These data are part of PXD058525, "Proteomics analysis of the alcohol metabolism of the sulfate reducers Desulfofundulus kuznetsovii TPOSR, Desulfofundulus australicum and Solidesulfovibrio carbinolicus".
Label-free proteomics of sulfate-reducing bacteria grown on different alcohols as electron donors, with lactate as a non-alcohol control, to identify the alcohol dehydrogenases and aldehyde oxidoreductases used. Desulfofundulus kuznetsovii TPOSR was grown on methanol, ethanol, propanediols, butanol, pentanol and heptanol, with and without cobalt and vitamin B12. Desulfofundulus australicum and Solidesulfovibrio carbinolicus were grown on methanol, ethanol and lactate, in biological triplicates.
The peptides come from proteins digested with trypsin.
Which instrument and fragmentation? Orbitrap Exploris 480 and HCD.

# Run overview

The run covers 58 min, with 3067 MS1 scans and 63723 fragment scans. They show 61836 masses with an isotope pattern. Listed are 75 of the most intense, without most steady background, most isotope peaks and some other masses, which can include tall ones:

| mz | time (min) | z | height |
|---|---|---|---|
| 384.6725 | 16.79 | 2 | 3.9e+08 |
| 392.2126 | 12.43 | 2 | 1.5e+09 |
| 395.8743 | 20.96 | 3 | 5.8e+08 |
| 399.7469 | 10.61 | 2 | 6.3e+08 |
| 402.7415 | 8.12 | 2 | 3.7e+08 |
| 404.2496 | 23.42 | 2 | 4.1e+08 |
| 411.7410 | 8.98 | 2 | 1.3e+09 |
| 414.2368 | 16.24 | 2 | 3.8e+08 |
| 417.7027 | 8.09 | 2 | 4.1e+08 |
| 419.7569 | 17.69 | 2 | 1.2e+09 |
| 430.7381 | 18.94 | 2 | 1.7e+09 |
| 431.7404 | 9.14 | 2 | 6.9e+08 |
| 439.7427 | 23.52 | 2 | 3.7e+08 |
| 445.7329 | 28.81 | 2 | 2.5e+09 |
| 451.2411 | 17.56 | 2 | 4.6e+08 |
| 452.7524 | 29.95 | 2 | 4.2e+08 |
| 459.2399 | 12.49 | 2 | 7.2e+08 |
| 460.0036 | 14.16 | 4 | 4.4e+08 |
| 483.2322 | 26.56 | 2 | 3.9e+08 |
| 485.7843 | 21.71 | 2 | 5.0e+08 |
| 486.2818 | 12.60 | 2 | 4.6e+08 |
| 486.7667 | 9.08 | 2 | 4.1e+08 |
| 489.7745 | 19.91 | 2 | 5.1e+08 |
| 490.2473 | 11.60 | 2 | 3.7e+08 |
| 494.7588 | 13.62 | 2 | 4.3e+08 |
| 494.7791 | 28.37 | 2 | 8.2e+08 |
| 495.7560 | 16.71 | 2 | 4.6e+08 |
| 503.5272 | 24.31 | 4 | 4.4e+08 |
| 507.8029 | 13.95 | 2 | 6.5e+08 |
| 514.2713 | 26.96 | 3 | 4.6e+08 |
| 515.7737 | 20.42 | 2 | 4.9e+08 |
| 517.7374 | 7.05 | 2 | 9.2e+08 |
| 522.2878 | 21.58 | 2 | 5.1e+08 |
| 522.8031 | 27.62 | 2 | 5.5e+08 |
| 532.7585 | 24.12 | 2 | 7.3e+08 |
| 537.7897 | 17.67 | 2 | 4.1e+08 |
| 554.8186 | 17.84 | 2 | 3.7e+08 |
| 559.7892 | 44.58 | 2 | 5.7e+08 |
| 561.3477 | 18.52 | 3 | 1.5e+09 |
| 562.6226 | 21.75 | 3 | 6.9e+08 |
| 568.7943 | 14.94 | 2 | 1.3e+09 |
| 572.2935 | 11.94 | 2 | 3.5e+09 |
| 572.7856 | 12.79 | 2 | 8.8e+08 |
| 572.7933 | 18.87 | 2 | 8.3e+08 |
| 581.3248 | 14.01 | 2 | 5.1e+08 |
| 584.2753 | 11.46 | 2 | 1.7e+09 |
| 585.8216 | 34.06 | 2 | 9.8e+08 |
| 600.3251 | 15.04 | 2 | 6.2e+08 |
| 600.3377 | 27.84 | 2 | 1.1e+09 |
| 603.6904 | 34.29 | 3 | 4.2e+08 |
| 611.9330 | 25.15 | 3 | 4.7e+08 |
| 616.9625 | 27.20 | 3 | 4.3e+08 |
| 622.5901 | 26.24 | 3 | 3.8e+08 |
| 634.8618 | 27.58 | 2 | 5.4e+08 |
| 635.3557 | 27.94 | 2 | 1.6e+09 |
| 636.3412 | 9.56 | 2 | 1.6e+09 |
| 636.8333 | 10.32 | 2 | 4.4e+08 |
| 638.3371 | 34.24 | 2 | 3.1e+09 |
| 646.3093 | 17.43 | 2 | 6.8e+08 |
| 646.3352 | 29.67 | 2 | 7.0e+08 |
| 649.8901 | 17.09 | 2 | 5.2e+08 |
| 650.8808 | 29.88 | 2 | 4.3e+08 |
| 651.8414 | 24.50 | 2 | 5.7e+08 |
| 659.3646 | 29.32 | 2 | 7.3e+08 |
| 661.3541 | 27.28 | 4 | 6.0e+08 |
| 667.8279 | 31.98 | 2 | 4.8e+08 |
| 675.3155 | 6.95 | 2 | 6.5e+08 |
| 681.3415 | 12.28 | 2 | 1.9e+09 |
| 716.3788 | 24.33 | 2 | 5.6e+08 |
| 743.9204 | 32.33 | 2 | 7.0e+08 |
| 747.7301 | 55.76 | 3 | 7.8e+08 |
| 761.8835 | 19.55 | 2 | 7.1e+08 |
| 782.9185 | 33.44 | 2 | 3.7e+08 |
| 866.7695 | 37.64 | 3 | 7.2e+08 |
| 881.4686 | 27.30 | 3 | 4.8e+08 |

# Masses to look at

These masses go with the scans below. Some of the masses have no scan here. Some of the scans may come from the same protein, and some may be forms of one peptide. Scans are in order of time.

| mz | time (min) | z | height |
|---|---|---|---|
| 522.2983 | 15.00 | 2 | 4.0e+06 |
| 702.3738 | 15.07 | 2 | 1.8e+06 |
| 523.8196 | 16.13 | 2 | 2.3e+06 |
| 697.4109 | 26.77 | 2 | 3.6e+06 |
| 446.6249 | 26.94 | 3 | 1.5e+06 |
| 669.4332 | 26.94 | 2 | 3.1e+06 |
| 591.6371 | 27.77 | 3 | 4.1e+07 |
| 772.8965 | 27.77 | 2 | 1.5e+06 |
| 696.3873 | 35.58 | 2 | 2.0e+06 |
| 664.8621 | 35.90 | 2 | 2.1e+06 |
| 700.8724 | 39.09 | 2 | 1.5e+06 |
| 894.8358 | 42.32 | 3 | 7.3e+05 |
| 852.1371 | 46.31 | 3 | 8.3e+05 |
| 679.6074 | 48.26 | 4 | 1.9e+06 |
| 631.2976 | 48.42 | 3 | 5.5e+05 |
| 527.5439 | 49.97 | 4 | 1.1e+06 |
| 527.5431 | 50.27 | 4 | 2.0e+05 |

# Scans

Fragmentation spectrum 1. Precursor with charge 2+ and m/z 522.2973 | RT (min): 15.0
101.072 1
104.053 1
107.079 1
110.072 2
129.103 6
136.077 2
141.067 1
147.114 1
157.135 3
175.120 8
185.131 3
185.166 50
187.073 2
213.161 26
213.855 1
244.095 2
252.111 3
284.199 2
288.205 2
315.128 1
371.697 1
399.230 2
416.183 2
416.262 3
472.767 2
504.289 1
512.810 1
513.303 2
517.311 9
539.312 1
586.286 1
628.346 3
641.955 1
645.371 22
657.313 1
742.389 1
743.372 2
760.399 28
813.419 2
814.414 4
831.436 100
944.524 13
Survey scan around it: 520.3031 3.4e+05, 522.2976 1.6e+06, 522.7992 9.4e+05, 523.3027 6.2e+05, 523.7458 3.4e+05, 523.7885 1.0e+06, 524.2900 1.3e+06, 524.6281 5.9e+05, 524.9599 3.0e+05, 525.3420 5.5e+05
Peak labels: 175.120: y1 +R, 288.205: y2 +I, 416.262: y3 +Q, 517.311: y4 +T, 645.371: y5 +Q, 760.399: y6 +D, 831.436: y7 +A, 944.524: y8 +L, 472.767: y8^2, 213.161: b2 +VL, 284.199: b3 +A, 399.230: b4 +D, 628.346: y5-17, 742.389: y6-18, 743.372: y6-17, 371.697: y6-18^2, 813.419: y7-18, 814.414: y7-17, 185.166: a2, 157.135: internal LA-28, 185.131: internal LA, 187.073: internal AD, 244.095: internal DQ, 416.183: internal ADQT, 101.072: Imm-Q
Top candidate: VLADQTQIR, probability 99%

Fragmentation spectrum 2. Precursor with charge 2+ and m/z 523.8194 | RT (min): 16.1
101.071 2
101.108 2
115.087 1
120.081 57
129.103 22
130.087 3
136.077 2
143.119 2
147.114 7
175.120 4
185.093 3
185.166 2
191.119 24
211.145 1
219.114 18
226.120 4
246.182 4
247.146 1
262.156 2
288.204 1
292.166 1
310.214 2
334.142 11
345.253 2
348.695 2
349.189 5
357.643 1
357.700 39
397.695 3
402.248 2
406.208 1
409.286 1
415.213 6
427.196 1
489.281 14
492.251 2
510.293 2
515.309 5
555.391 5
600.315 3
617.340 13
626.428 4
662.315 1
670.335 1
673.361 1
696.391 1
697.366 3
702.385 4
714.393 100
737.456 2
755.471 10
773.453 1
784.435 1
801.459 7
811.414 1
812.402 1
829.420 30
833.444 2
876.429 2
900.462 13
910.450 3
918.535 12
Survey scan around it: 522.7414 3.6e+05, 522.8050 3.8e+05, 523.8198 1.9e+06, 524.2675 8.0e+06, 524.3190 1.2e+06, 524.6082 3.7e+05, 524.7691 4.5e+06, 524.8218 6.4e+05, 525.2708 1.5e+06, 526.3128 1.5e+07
Peak labels: 147.114: y1 +K, 246.182: y2 +V, 345.253: y3 +V, 555.391: y5 +PL, 626.428: y6 +A, 755.471: y7 +E, 918.535: y8 +Y, 292.166: b2 +KY, 492.251: b4 +EA, 702.385: b6 +PL, 801.459: b7 +V, 129.103: y1-18, 130.087: y1-17, 737.456: y7-18, 784.435: b7-17, 101.108: a1, 515.309: precursor-17^2, 136.077: Imm-Y
Top candidate: KYEAPLVVK, probability 90%

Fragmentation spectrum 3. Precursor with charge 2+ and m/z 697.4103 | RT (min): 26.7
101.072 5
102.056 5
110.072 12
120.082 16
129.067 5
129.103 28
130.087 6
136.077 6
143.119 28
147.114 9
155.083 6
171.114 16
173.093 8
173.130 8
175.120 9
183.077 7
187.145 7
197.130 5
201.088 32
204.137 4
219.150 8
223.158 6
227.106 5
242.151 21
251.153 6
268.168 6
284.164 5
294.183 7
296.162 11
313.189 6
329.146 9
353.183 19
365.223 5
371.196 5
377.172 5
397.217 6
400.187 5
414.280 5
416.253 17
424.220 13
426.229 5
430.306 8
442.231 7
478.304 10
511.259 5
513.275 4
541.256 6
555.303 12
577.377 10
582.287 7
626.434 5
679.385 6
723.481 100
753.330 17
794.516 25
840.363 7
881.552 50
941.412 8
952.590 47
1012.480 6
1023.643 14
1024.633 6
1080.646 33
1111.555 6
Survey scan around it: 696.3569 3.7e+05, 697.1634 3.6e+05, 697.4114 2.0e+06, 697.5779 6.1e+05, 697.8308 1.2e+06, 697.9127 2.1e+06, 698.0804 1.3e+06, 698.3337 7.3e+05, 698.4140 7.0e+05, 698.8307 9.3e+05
Peak labels: 147.114: y1 +K, 430.306: y4 +ALV, 626.434: y6 +PV, 723.481: y7 +P, 794.516: y8 +A, 881.552: y9 +S, 952.590: y10 +A, 1080.646: y12 +GA, 201.088: b2 +EA, 371.196: b4 +LG, 442.231: b5 +A, 513.275: b6 +A, 129.103: y1-18, 130.087: y1-17, 183.077: b2-18, 296.162: b3-18, 353.183: b4-18, 424.220: b5-18, 582.287: b7-18, 102.056: a1, 173.093: a2, 143.119: internal LG-28, 171.114: internal LG, 197.130: internal PV, 268.168: internal PVA, 294.183: internal PPV, 313.189: internal ALGA, 365.223: internal APPV, 478.304: internal PPVAL, 577.377: internal PPVALV
Top candidate: EALGAASAPPVALVK, probability 99%
Apparently also in the isolation window: AGLVGANMADIVHPDDQAATSPDDNHR, charge 4, m/z 697.58; its peaks: 129.067: b2, 175.120: y1, 242.151: b3, 541.256: y4, 753.330: y6, 840.363: y7, 941.412: y8

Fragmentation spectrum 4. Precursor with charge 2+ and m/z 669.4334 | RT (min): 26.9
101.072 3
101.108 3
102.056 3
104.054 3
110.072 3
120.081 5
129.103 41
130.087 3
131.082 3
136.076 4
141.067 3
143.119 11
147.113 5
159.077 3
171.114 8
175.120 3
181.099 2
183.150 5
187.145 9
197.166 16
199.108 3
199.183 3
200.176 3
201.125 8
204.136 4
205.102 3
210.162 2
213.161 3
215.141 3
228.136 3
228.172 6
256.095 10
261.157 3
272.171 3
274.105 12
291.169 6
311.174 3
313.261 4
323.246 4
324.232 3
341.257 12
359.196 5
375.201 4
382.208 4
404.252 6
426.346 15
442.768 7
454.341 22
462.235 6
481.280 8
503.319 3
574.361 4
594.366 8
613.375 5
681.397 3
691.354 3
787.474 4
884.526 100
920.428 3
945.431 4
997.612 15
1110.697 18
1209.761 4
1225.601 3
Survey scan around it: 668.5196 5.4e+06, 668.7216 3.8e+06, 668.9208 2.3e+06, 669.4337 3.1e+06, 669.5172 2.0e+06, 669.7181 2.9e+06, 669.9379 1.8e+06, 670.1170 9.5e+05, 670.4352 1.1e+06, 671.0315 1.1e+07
Peak labels: 147.113: y1 +K, 204.136: y2 +G, 291.169: y3 +S, 404.252: y4 +L, 503.319: y5 +V, 574.361: y6 +A, 787.474: y9 +GGV, 884.526: y10 +P, 442.768: y10^2, 997.612: y11 +I, 1110.697: y12 +I, 1209.761: y13 +V, 228.172: b2 +KV, 341.257: b3 +I, 454.341: b4 +I, 129.103: y1-18, 130.087: y1-17, 210.162: b2-18, 323.246: b3-18, 324.232: b3-17, 101.108: a1, 200.176: a2, 313.261: a3, 426.346: a4, 143.119: internal VA-28, 171.114: internal VA, 201.125: internal LS, 213.161: internal VI, 228.136: internal GVA, 311.174: internal PGGV, 382.208: internal PGGVA, 481.280: internal PGGVAV
Top candidate: KVIIPGGVAVLSGK, probability 99%

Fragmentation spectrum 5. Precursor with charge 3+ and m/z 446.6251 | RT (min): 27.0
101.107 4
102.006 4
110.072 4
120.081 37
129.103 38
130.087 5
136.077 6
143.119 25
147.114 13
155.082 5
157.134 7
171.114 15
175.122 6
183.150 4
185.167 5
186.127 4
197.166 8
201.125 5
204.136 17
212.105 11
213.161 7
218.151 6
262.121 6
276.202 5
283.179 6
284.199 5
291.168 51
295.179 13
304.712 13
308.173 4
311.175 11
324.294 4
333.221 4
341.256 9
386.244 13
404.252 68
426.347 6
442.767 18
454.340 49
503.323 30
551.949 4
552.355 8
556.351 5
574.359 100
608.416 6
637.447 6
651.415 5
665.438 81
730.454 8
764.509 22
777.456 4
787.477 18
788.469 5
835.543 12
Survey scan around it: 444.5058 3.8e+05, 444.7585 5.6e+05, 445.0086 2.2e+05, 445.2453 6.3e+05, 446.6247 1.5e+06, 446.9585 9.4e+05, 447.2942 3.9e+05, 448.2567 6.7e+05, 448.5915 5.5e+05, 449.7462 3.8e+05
The same neutral mass as scan 4, in a different charge state and at about the same time. Shared peaks include that scan's y1, y2, y3, y4, y5, y6, y9 and y10^2.
Peak labels: 147.114: y1 +K, 204.136: y2 +G, 291.168: y3 +S, 404.252: y4 +L, 503.323: y5 +V, 574.359: y6 +A, 730.454: y8 +GV, 787.477: y9 +G, 442.767: y10^2 +P, 341.256: b3 +KVI, 454.340: b4 +I, 276.202: b5^2 +P, 608.416: b6 +G, 304.712: b6^2, 665.438: b7 +G, 333.221: b7^2, 764.509: b8 +V, 835.543: b9 +A, 129.103: y1-18, 130.087: y1-17, 186.127: y2-18, 386.244: y4-18, 556.351: y6-18, 101.107: a1, 426.347: a4, 637.447: a7, 143.119: internal VA-28, 155.082: internal PG, 171.114: internal VA, 185.167: internal VI-28, 201.125: internal LS, 212.105: internal PGG, 213.161: internal VI, 284.199: internal AVL, 311.175: internal PGGV
Top candidate: KVIIPGGVAVLSGK, probability 99%

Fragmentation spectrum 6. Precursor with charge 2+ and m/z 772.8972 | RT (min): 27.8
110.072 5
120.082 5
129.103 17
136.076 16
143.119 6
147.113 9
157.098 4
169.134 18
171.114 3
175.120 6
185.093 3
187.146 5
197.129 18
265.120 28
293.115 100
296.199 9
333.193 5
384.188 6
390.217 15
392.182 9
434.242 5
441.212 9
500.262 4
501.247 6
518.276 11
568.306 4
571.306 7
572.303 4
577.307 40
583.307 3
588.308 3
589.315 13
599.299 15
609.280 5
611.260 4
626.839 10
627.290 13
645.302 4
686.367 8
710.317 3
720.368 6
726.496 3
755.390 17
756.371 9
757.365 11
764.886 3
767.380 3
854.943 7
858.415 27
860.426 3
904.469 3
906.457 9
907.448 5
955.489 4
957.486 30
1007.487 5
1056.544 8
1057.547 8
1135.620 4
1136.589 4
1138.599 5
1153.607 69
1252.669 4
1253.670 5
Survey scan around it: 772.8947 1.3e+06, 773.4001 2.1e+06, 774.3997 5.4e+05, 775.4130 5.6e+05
Peak labels: 147.113: y1 +K, 434.242: y3 +WT, 571.306: y4 +H, 757.365: y6 +GE, 858.415: y7 +T, 957.486: y8 +V, 1056.544: y9 +V, 1153.607: y10 +P, 577.307: y10^2, 1252.669: y11 +V, 626.839: y11^2, 293.115: b2 +YE, 392.182: b3 +V, 588.308: b5 +PV, 129.103: y1-18, 1136.589: y10-17, 568.306: y10-18^2, 265.120: a2, 169.134: internal VP-28, 197.129: internal VP, 296.199: internal VPV, 583.307: internal PVVTGE, 110.072: Imm-H, 136.076: Imm-Y, 1057.547: y9 isotope, 1253.670: y11 isotope
Top candidate: YEVPVVTGEHWTK, probability 98%

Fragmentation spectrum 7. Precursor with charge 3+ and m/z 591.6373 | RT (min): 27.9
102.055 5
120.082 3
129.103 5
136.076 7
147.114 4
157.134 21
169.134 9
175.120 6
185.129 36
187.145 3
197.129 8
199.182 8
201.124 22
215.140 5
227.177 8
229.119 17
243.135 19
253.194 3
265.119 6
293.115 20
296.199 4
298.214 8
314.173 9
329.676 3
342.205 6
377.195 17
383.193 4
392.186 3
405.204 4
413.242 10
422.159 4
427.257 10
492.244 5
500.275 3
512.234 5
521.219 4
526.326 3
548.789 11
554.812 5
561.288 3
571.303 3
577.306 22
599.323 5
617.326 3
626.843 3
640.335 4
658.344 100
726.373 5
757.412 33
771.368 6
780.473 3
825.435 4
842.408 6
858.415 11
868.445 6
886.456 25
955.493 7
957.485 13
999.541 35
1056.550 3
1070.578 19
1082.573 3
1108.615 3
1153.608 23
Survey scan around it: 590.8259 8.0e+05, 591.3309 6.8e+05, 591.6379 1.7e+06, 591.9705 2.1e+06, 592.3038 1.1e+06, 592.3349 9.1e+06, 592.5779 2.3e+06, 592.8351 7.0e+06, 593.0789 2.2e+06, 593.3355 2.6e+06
Against scan 6, this peptide measures about 228.11 Da heavier. The two peak together, so the shorter may have broken off the longer in the ion source. Recurring here: that scan's y1, y4, y7, y8, y9, y10, y10^2 and y11^2.
Peak labels: 147.114: y1 +K, 571.303: y4 +HWT, 858.415: y7 +TGE, 957.485: y8 +V, 1056.550: y9 +V, 1153.608: y10 +P, 577.306: y10^2, 626.843: y11^2 +V, 229.119: b2 +VE, 392.186: b3 +Y, 129.103: y1-18, 201.124: a2, 102.055: Imm-E, 136.076: Imm-Y
Top candidate: VEYEVPVVTGEHWTK, probability 99%

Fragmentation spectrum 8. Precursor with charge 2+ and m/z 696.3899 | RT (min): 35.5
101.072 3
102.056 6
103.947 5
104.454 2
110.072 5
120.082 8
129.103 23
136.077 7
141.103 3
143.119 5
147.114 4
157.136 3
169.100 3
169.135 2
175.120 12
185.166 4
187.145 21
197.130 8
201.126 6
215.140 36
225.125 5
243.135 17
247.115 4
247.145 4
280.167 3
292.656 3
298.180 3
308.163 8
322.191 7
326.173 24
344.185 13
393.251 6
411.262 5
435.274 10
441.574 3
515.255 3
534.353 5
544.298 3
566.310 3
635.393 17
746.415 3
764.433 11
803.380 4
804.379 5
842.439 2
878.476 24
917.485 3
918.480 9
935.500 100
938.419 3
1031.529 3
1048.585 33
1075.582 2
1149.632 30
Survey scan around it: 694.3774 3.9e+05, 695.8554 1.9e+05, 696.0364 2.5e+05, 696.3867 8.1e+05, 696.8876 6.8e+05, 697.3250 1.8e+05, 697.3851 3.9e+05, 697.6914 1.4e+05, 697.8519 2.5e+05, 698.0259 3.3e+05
Peak labels: 175.120: y1 +R, 322.191: y2 +F, 435.274: y3 +L, 635.393: y5 +TV, 764.433: y6 +E, 878.476: y7 +N, 935.500: y8 +G, 1048.585: y9 +L, 1149.632: y10 +T, 243.135: b2 +EL, 344.185: b3 +T, 917.485: y8-18, 918.480: y8-17, 566.310: y10-18^2, 225.125: b2-18, 326.173: b3-18, 102.056: a1, 215.140: a2, 201.126: internal TV, 120.082: Imm-F
Top candidate: ELTLGNETVLFR, probability 90%

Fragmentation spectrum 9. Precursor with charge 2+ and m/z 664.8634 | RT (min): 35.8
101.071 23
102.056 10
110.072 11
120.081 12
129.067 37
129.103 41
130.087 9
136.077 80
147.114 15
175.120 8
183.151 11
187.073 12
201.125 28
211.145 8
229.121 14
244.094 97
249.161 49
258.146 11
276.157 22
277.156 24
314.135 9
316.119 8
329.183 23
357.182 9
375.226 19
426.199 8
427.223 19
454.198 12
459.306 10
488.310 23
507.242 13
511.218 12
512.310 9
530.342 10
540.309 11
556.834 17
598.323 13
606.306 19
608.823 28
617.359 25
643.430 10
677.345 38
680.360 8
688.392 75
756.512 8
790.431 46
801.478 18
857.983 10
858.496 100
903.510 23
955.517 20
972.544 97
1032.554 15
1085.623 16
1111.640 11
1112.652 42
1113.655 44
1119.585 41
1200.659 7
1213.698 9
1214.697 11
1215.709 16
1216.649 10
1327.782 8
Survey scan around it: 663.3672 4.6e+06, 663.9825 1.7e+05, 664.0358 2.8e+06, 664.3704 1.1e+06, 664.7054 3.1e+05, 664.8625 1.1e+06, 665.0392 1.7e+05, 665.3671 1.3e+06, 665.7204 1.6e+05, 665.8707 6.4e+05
Peak labels: 147.114: y1 +K, 276.157: y2 +E, 375.226: y3 +V, 488.310: y4 +L, 617.359: y5 +E, 688.392: y6 +A, 801.478: y7 +L, 858.496: y8 +G, 972.544: y9 +N, 1085.623: y10 +L, 1200.659: y11 +D, 129.067: b2 +GA, 244.094: b3 +D, 357.182: b4 +L, 129.103: y1-18, 130.087: y1-17, 258.146: y2-18, 955.517: y9-17, 454.198: b5-17, 511.218: b6-17, 101.071: a2, 329.183: a4, 187.073: internal AD, 201.125: internal DL-28, 229.121: internal DL, 102.056: Imm-E
Top candidate: GADLNGLAELVEK, probability 99%
Apparently also in the isolation window: LPSEILAVMSNR, charge 2, m/z 665.37; its peaks: 175.120: y1, 211.145: b2, 427.223: b4, 507.242: y4, 540.309: b5, 606.306: y5, 677.345: y6, 790.431: y7, 903.510: y8, 1032.554: y9, 1119.585: y10, 1216.649: y11

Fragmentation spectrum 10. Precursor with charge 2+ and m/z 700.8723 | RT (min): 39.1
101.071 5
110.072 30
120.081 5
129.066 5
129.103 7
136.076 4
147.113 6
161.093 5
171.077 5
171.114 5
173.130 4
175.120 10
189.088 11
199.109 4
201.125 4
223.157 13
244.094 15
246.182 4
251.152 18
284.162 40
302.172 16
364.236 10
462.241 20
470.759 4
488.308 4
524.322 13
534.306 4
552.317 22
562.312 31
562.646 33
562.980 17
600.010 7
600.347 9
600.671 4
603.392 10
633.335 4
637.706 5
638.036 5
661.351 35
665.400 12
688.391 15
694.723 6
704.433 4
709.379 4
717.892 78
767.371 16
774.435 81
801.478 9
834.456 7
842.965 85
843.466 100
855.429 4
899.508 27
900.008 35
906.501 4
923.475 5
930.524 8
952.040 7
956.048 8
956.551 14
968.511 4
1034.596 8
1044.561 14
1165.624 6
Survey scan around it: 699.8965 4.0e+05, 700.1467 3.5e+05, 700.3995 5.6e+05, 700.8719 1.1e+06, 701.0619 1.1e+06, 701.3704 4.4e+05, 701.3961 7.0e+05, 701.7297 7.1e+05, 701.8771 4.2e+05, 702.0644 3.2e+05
Peak labels: 147.113: y1 +K, 488.308: y4 +LVE, 688.391: y6 +AE, 801.478: y7 +L, 930.524: y8 +E, 1044.561: y9 +N, 129.066: b2 +GA, 244.094: b3 +D, 129.103: y1-18, 101.071: a2
Top candidate: GADLNELAELVEK, probability 90%
Apparently also in the isolation window: TPEELRELVGATTTPFIVK, charge 3, m/z 701.06; its peaks: 199.109: b2, 246.182: y2, 603.392: y5, 704.433: y6, 855.429: b7, 968.511: b8, 1034.596: y10

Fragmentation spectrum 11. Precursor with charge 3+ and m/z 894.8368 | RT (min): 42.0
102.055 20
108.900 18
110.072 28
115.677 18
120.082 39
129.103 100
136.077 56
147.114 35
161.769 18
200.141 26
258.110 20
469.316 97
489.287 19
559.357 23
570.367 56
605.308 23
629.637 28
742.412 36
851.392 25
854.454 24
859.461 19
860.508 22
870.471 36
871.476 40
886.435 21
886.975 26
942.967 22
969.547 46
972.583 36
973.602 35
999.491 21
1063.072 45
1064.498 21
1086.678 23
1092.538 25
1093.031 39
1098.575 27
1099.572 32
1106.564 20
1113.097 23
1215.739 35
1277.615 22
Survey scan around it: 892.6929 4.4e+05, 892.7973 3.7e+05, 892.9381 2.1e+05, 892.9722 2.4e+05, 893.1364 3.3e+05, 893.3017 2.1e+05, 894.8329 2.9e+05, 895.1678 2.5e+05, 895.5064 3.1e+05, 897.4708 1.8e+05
Peak labels: 147.114: y1 +K, 469.316: y4 +PPK, 570.367: y5 +T, 742.412: y7 +GD, 870.471: y8 +Q, 969.547: y9 +V, 1098.575: y10 +E, 200.141: b2 +KA, 559.357: b5 +FLV, 972.583: b10, 129.103: y1-18, 605.308: y11-17^2, 102.055: Imm-E, 120.082: Imm-F, 871.476: y8 isotope, 1099.572: y10 isotope
Top candidate: KAFLVGAATIIELEQEVQGDTPPKK, probability 90%

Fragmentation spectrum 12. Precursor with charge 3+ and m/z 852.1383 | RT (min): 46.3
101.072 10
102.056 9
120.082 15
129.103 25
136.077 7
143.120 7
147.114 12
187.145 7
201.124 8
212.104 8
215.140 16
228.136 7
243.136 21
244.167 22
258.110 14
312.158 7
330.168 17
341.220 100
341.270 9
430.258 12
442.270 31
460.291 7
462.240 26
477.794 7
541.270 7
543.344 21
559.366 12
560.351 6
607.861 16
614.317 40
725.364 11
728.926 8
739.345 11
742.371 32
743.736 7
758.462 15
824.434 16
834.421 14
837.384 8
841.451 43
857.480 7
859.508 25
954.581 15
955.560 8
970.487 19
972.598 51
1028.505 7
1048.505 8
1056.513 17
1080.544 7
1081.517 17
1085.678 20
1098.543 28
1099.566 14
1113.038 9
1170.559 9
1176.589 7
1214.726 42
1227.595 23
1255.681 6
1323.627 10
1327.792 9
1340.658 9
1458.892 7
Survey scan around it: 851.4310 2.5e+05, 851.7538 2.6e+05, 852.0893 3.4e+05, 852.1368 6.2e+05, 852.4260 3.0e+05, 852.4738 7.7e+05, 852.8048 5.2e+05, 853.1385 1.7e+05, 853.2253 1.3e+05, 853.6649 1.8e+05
Against scan 11, this peptide measures about 128.10 Da lighter. The peaks in common include scan 11's b5, b10 and y1. Shifted by that mass: scan 11's y4 to 341.220 (y3 here), y5 to 442.270 (y4 here), y7 to 614.317 (y6 here), y8 to 742.371 (y7 here), y9 to 841.451 (y8 here).
Peak labels: 147.114: y1 +K, 244.167: y2 +P, 341.220: y3 +P, 442.270: y4 +T, 614.317: y6 +GD, 742.371: y7 +Q, 841.451: y8 +V, 970.487: y9 +E, 1098.543: y10 +Q, 1227.595: y11 +E, 1340.658: y12 +L, 460.291: b4, 559.366: b5 +V, 758.462: b8 +GAA, 859.508: b9 +T, 430.258: b9^2, 972.598: b10 +I, 1085.678: b11 +I, 543.344: b11^2, 1214.726: b12 +E, 607.861: b12^2, 1327.792: b13 +L, 728.926: b14^2 +E, 857.480: b16^2 +QE, 129.103: y1-18, 725.364: y7-17, 824.434: y8-17, 1080.544: y10-18, 1081.517: y10-17, 541.270: y10-17^2, 1323.627: y12-17, 954.581: b10-18, 955.560: b10-17, 477.794: b10-18^2, 187.145: internal TI-28, 215.140: internal TI, 228.136: internal VQ, 243.136: internal IE, 258.110: internal EQ, 101.072: Imm-Q, 102.056: Imm-E, 120.082: Imm-F
Top candidate: KAFLVGAATIIELEQEVQGDTPPK, probability 99%

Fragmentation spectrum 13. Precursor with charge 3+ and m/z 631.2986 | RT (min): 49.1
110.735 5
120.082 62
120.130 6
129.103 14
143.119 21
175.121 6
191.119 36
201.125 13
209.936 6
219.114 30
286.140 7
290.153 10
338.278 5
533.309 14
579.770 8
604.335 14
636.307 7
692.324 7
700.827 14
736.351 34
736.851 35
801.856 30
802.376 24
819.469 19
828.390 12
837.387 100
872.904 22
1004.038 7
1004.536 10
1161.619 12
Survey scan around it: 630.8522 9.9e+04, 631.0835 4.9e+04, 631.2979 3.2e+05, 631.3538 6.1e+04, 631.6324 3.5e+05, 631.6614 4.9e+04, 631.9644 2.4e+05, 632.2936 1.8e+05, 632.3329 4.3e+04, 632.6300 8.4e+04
Peak labels: none
Top candidate: not identified

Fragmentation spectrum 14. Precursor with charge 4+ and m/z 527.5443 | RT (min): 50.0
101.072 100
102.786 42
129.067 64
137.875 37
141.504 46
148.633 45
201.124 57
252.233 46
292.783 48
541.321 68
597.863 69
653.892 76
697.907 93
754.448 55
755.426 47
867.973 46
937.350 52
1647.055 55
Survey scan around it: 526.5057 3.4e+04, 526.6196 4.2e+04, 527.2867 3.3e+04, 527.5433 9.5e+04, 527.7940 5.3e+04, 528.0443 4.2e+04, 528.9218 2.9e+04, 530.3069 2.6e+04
Peak labels: 541.321: y10^2, 597.863: y11^2 +L, 697.907: y13^2 +AE, 754.448: y14^2 +L, 129.067: b2 +GA, 101.072: a2, 201.124: internal VT
Top candidate: GADLNELAELVEKVTALGHK, probability 90%

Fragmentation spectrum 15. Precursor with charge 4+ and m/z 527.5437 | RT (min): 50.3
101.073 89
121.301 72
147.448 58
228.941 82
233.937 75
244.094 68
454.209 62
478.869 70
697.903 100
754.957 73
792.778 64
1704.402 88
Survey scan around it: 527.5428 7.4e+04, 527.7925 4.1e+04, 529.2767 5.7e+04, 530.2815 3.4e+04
Peak labels: 697.903: y13^2, 244.094: b3 +GAD, 101.073: a2
Top candidate: GADLNELAELVEKVTALGHK, probability 60%

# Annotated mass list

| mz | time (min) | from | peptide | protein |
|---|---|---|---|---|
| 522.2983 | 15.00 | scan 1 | VLADQTQIR | CO-methylating acetyl-CoA synthase corrinoid iron-sulfur protein large subunit (A0A1M6DNA6) |
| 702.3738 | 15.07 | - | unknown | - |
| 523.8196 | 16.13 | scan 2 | KYEAPLVVK | a variant or close relative of CO-methylating acetyl-CoA synthase corrinoid iron-sulfur protein large subunit (A0A1M6DNA6) |
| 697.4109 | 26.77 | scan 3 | EALGAASAPPVALVK | CO-methylating acetyl-CoA synthase corrinoid iron-sulfur protein large subunit (A0A1M6DNA6) |
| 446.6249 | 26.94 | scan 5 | KVIIPGGVAVLSGK | CO-methylating acetyl-CoA synthase corrinoid iron-sulfur protein large subunit (A0A1M6DNA6) |
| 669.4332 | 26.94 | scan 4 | KVIIPGGVAVLSGK | CO-methylating acetyl-CoA synthase corrinoid iron-sulfur protein large subunit (A0A1M6DNA6) |
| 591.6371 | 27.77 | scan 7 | VEYEVPVVTGEHWTK | Uncharacterized protein (A0A4P6HZ48) |
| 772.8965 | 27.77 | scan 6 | YEVPVVTGEHWTK | Uncharacterized protein (A0A4P6HZ48) |
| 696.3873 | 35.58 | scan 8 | ELTLGNETVLFR | CO-methylating acetyl-CoA synthase corrinoid iron-sulfur protein large subunit (A0A1M6DNA6) |
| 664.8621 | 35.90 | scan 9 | GADLNGLAELVEK | CO-methylating acetyl-CoA synthase corrinoid iron-sulfur protein large subunit (A0A1M6DNA6) |
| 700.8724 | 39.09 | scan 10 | GADLNELAELVEK | a variant or close relative of CO-methylating acetyl-CoA synthase corrinoid iron-sulfur protein large subunit (A0A1M6DNA6) |
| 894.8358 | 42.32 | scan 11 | KAFLVGAATIIELEQEVQGDTPPKK | Uncharacterized protein (A0A4P6HZ48) |
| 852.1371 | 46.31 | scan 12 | KAFLVGAATIIELEQEVQGDTPPK | Uncharacterized protein (A0A4P6HZ48) |
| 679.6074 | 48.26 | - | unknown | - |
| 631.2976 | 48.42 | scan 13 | unknown | - |
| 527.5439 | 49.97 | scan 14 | GADLNELAELVEKVTALGHK | a variant or close relative of CO-methylating acetyl-CoA synthase corrinoid iron-sulfur protein large subunit (A0A1M6DNA6) |
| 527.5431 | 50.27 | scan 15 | GADLNELAELVEKVTALGHK (uncertain) | a variant or close relative of CO-methylating acetyl-CoA synthase corrinoid iron-sulfur protein large subunit (A0A1M6DNA6), if the peptide is right |

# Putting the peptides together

- Scans 1, 2, 3, 4, 5, 8, 9, 10 and 14: 8 peptides of CO-methylating acetyl-CoA synthase corrinoid iron-sulfur protein large subunit (SAMN02745219_00979, A0A1M6DNA6, Desulfofundulus thermosubterraneus) or of its close relatives. Scan 15 may belong here too.
- Scans 6, 7, 11 and 12: 4 peptides of Uncharacterized protein (C3Y92_05085, A0A4P6HZ48, Solidesulfovibrio carbinolicus). These scans cover residues 26-40 and 47-71 of its 124 residues.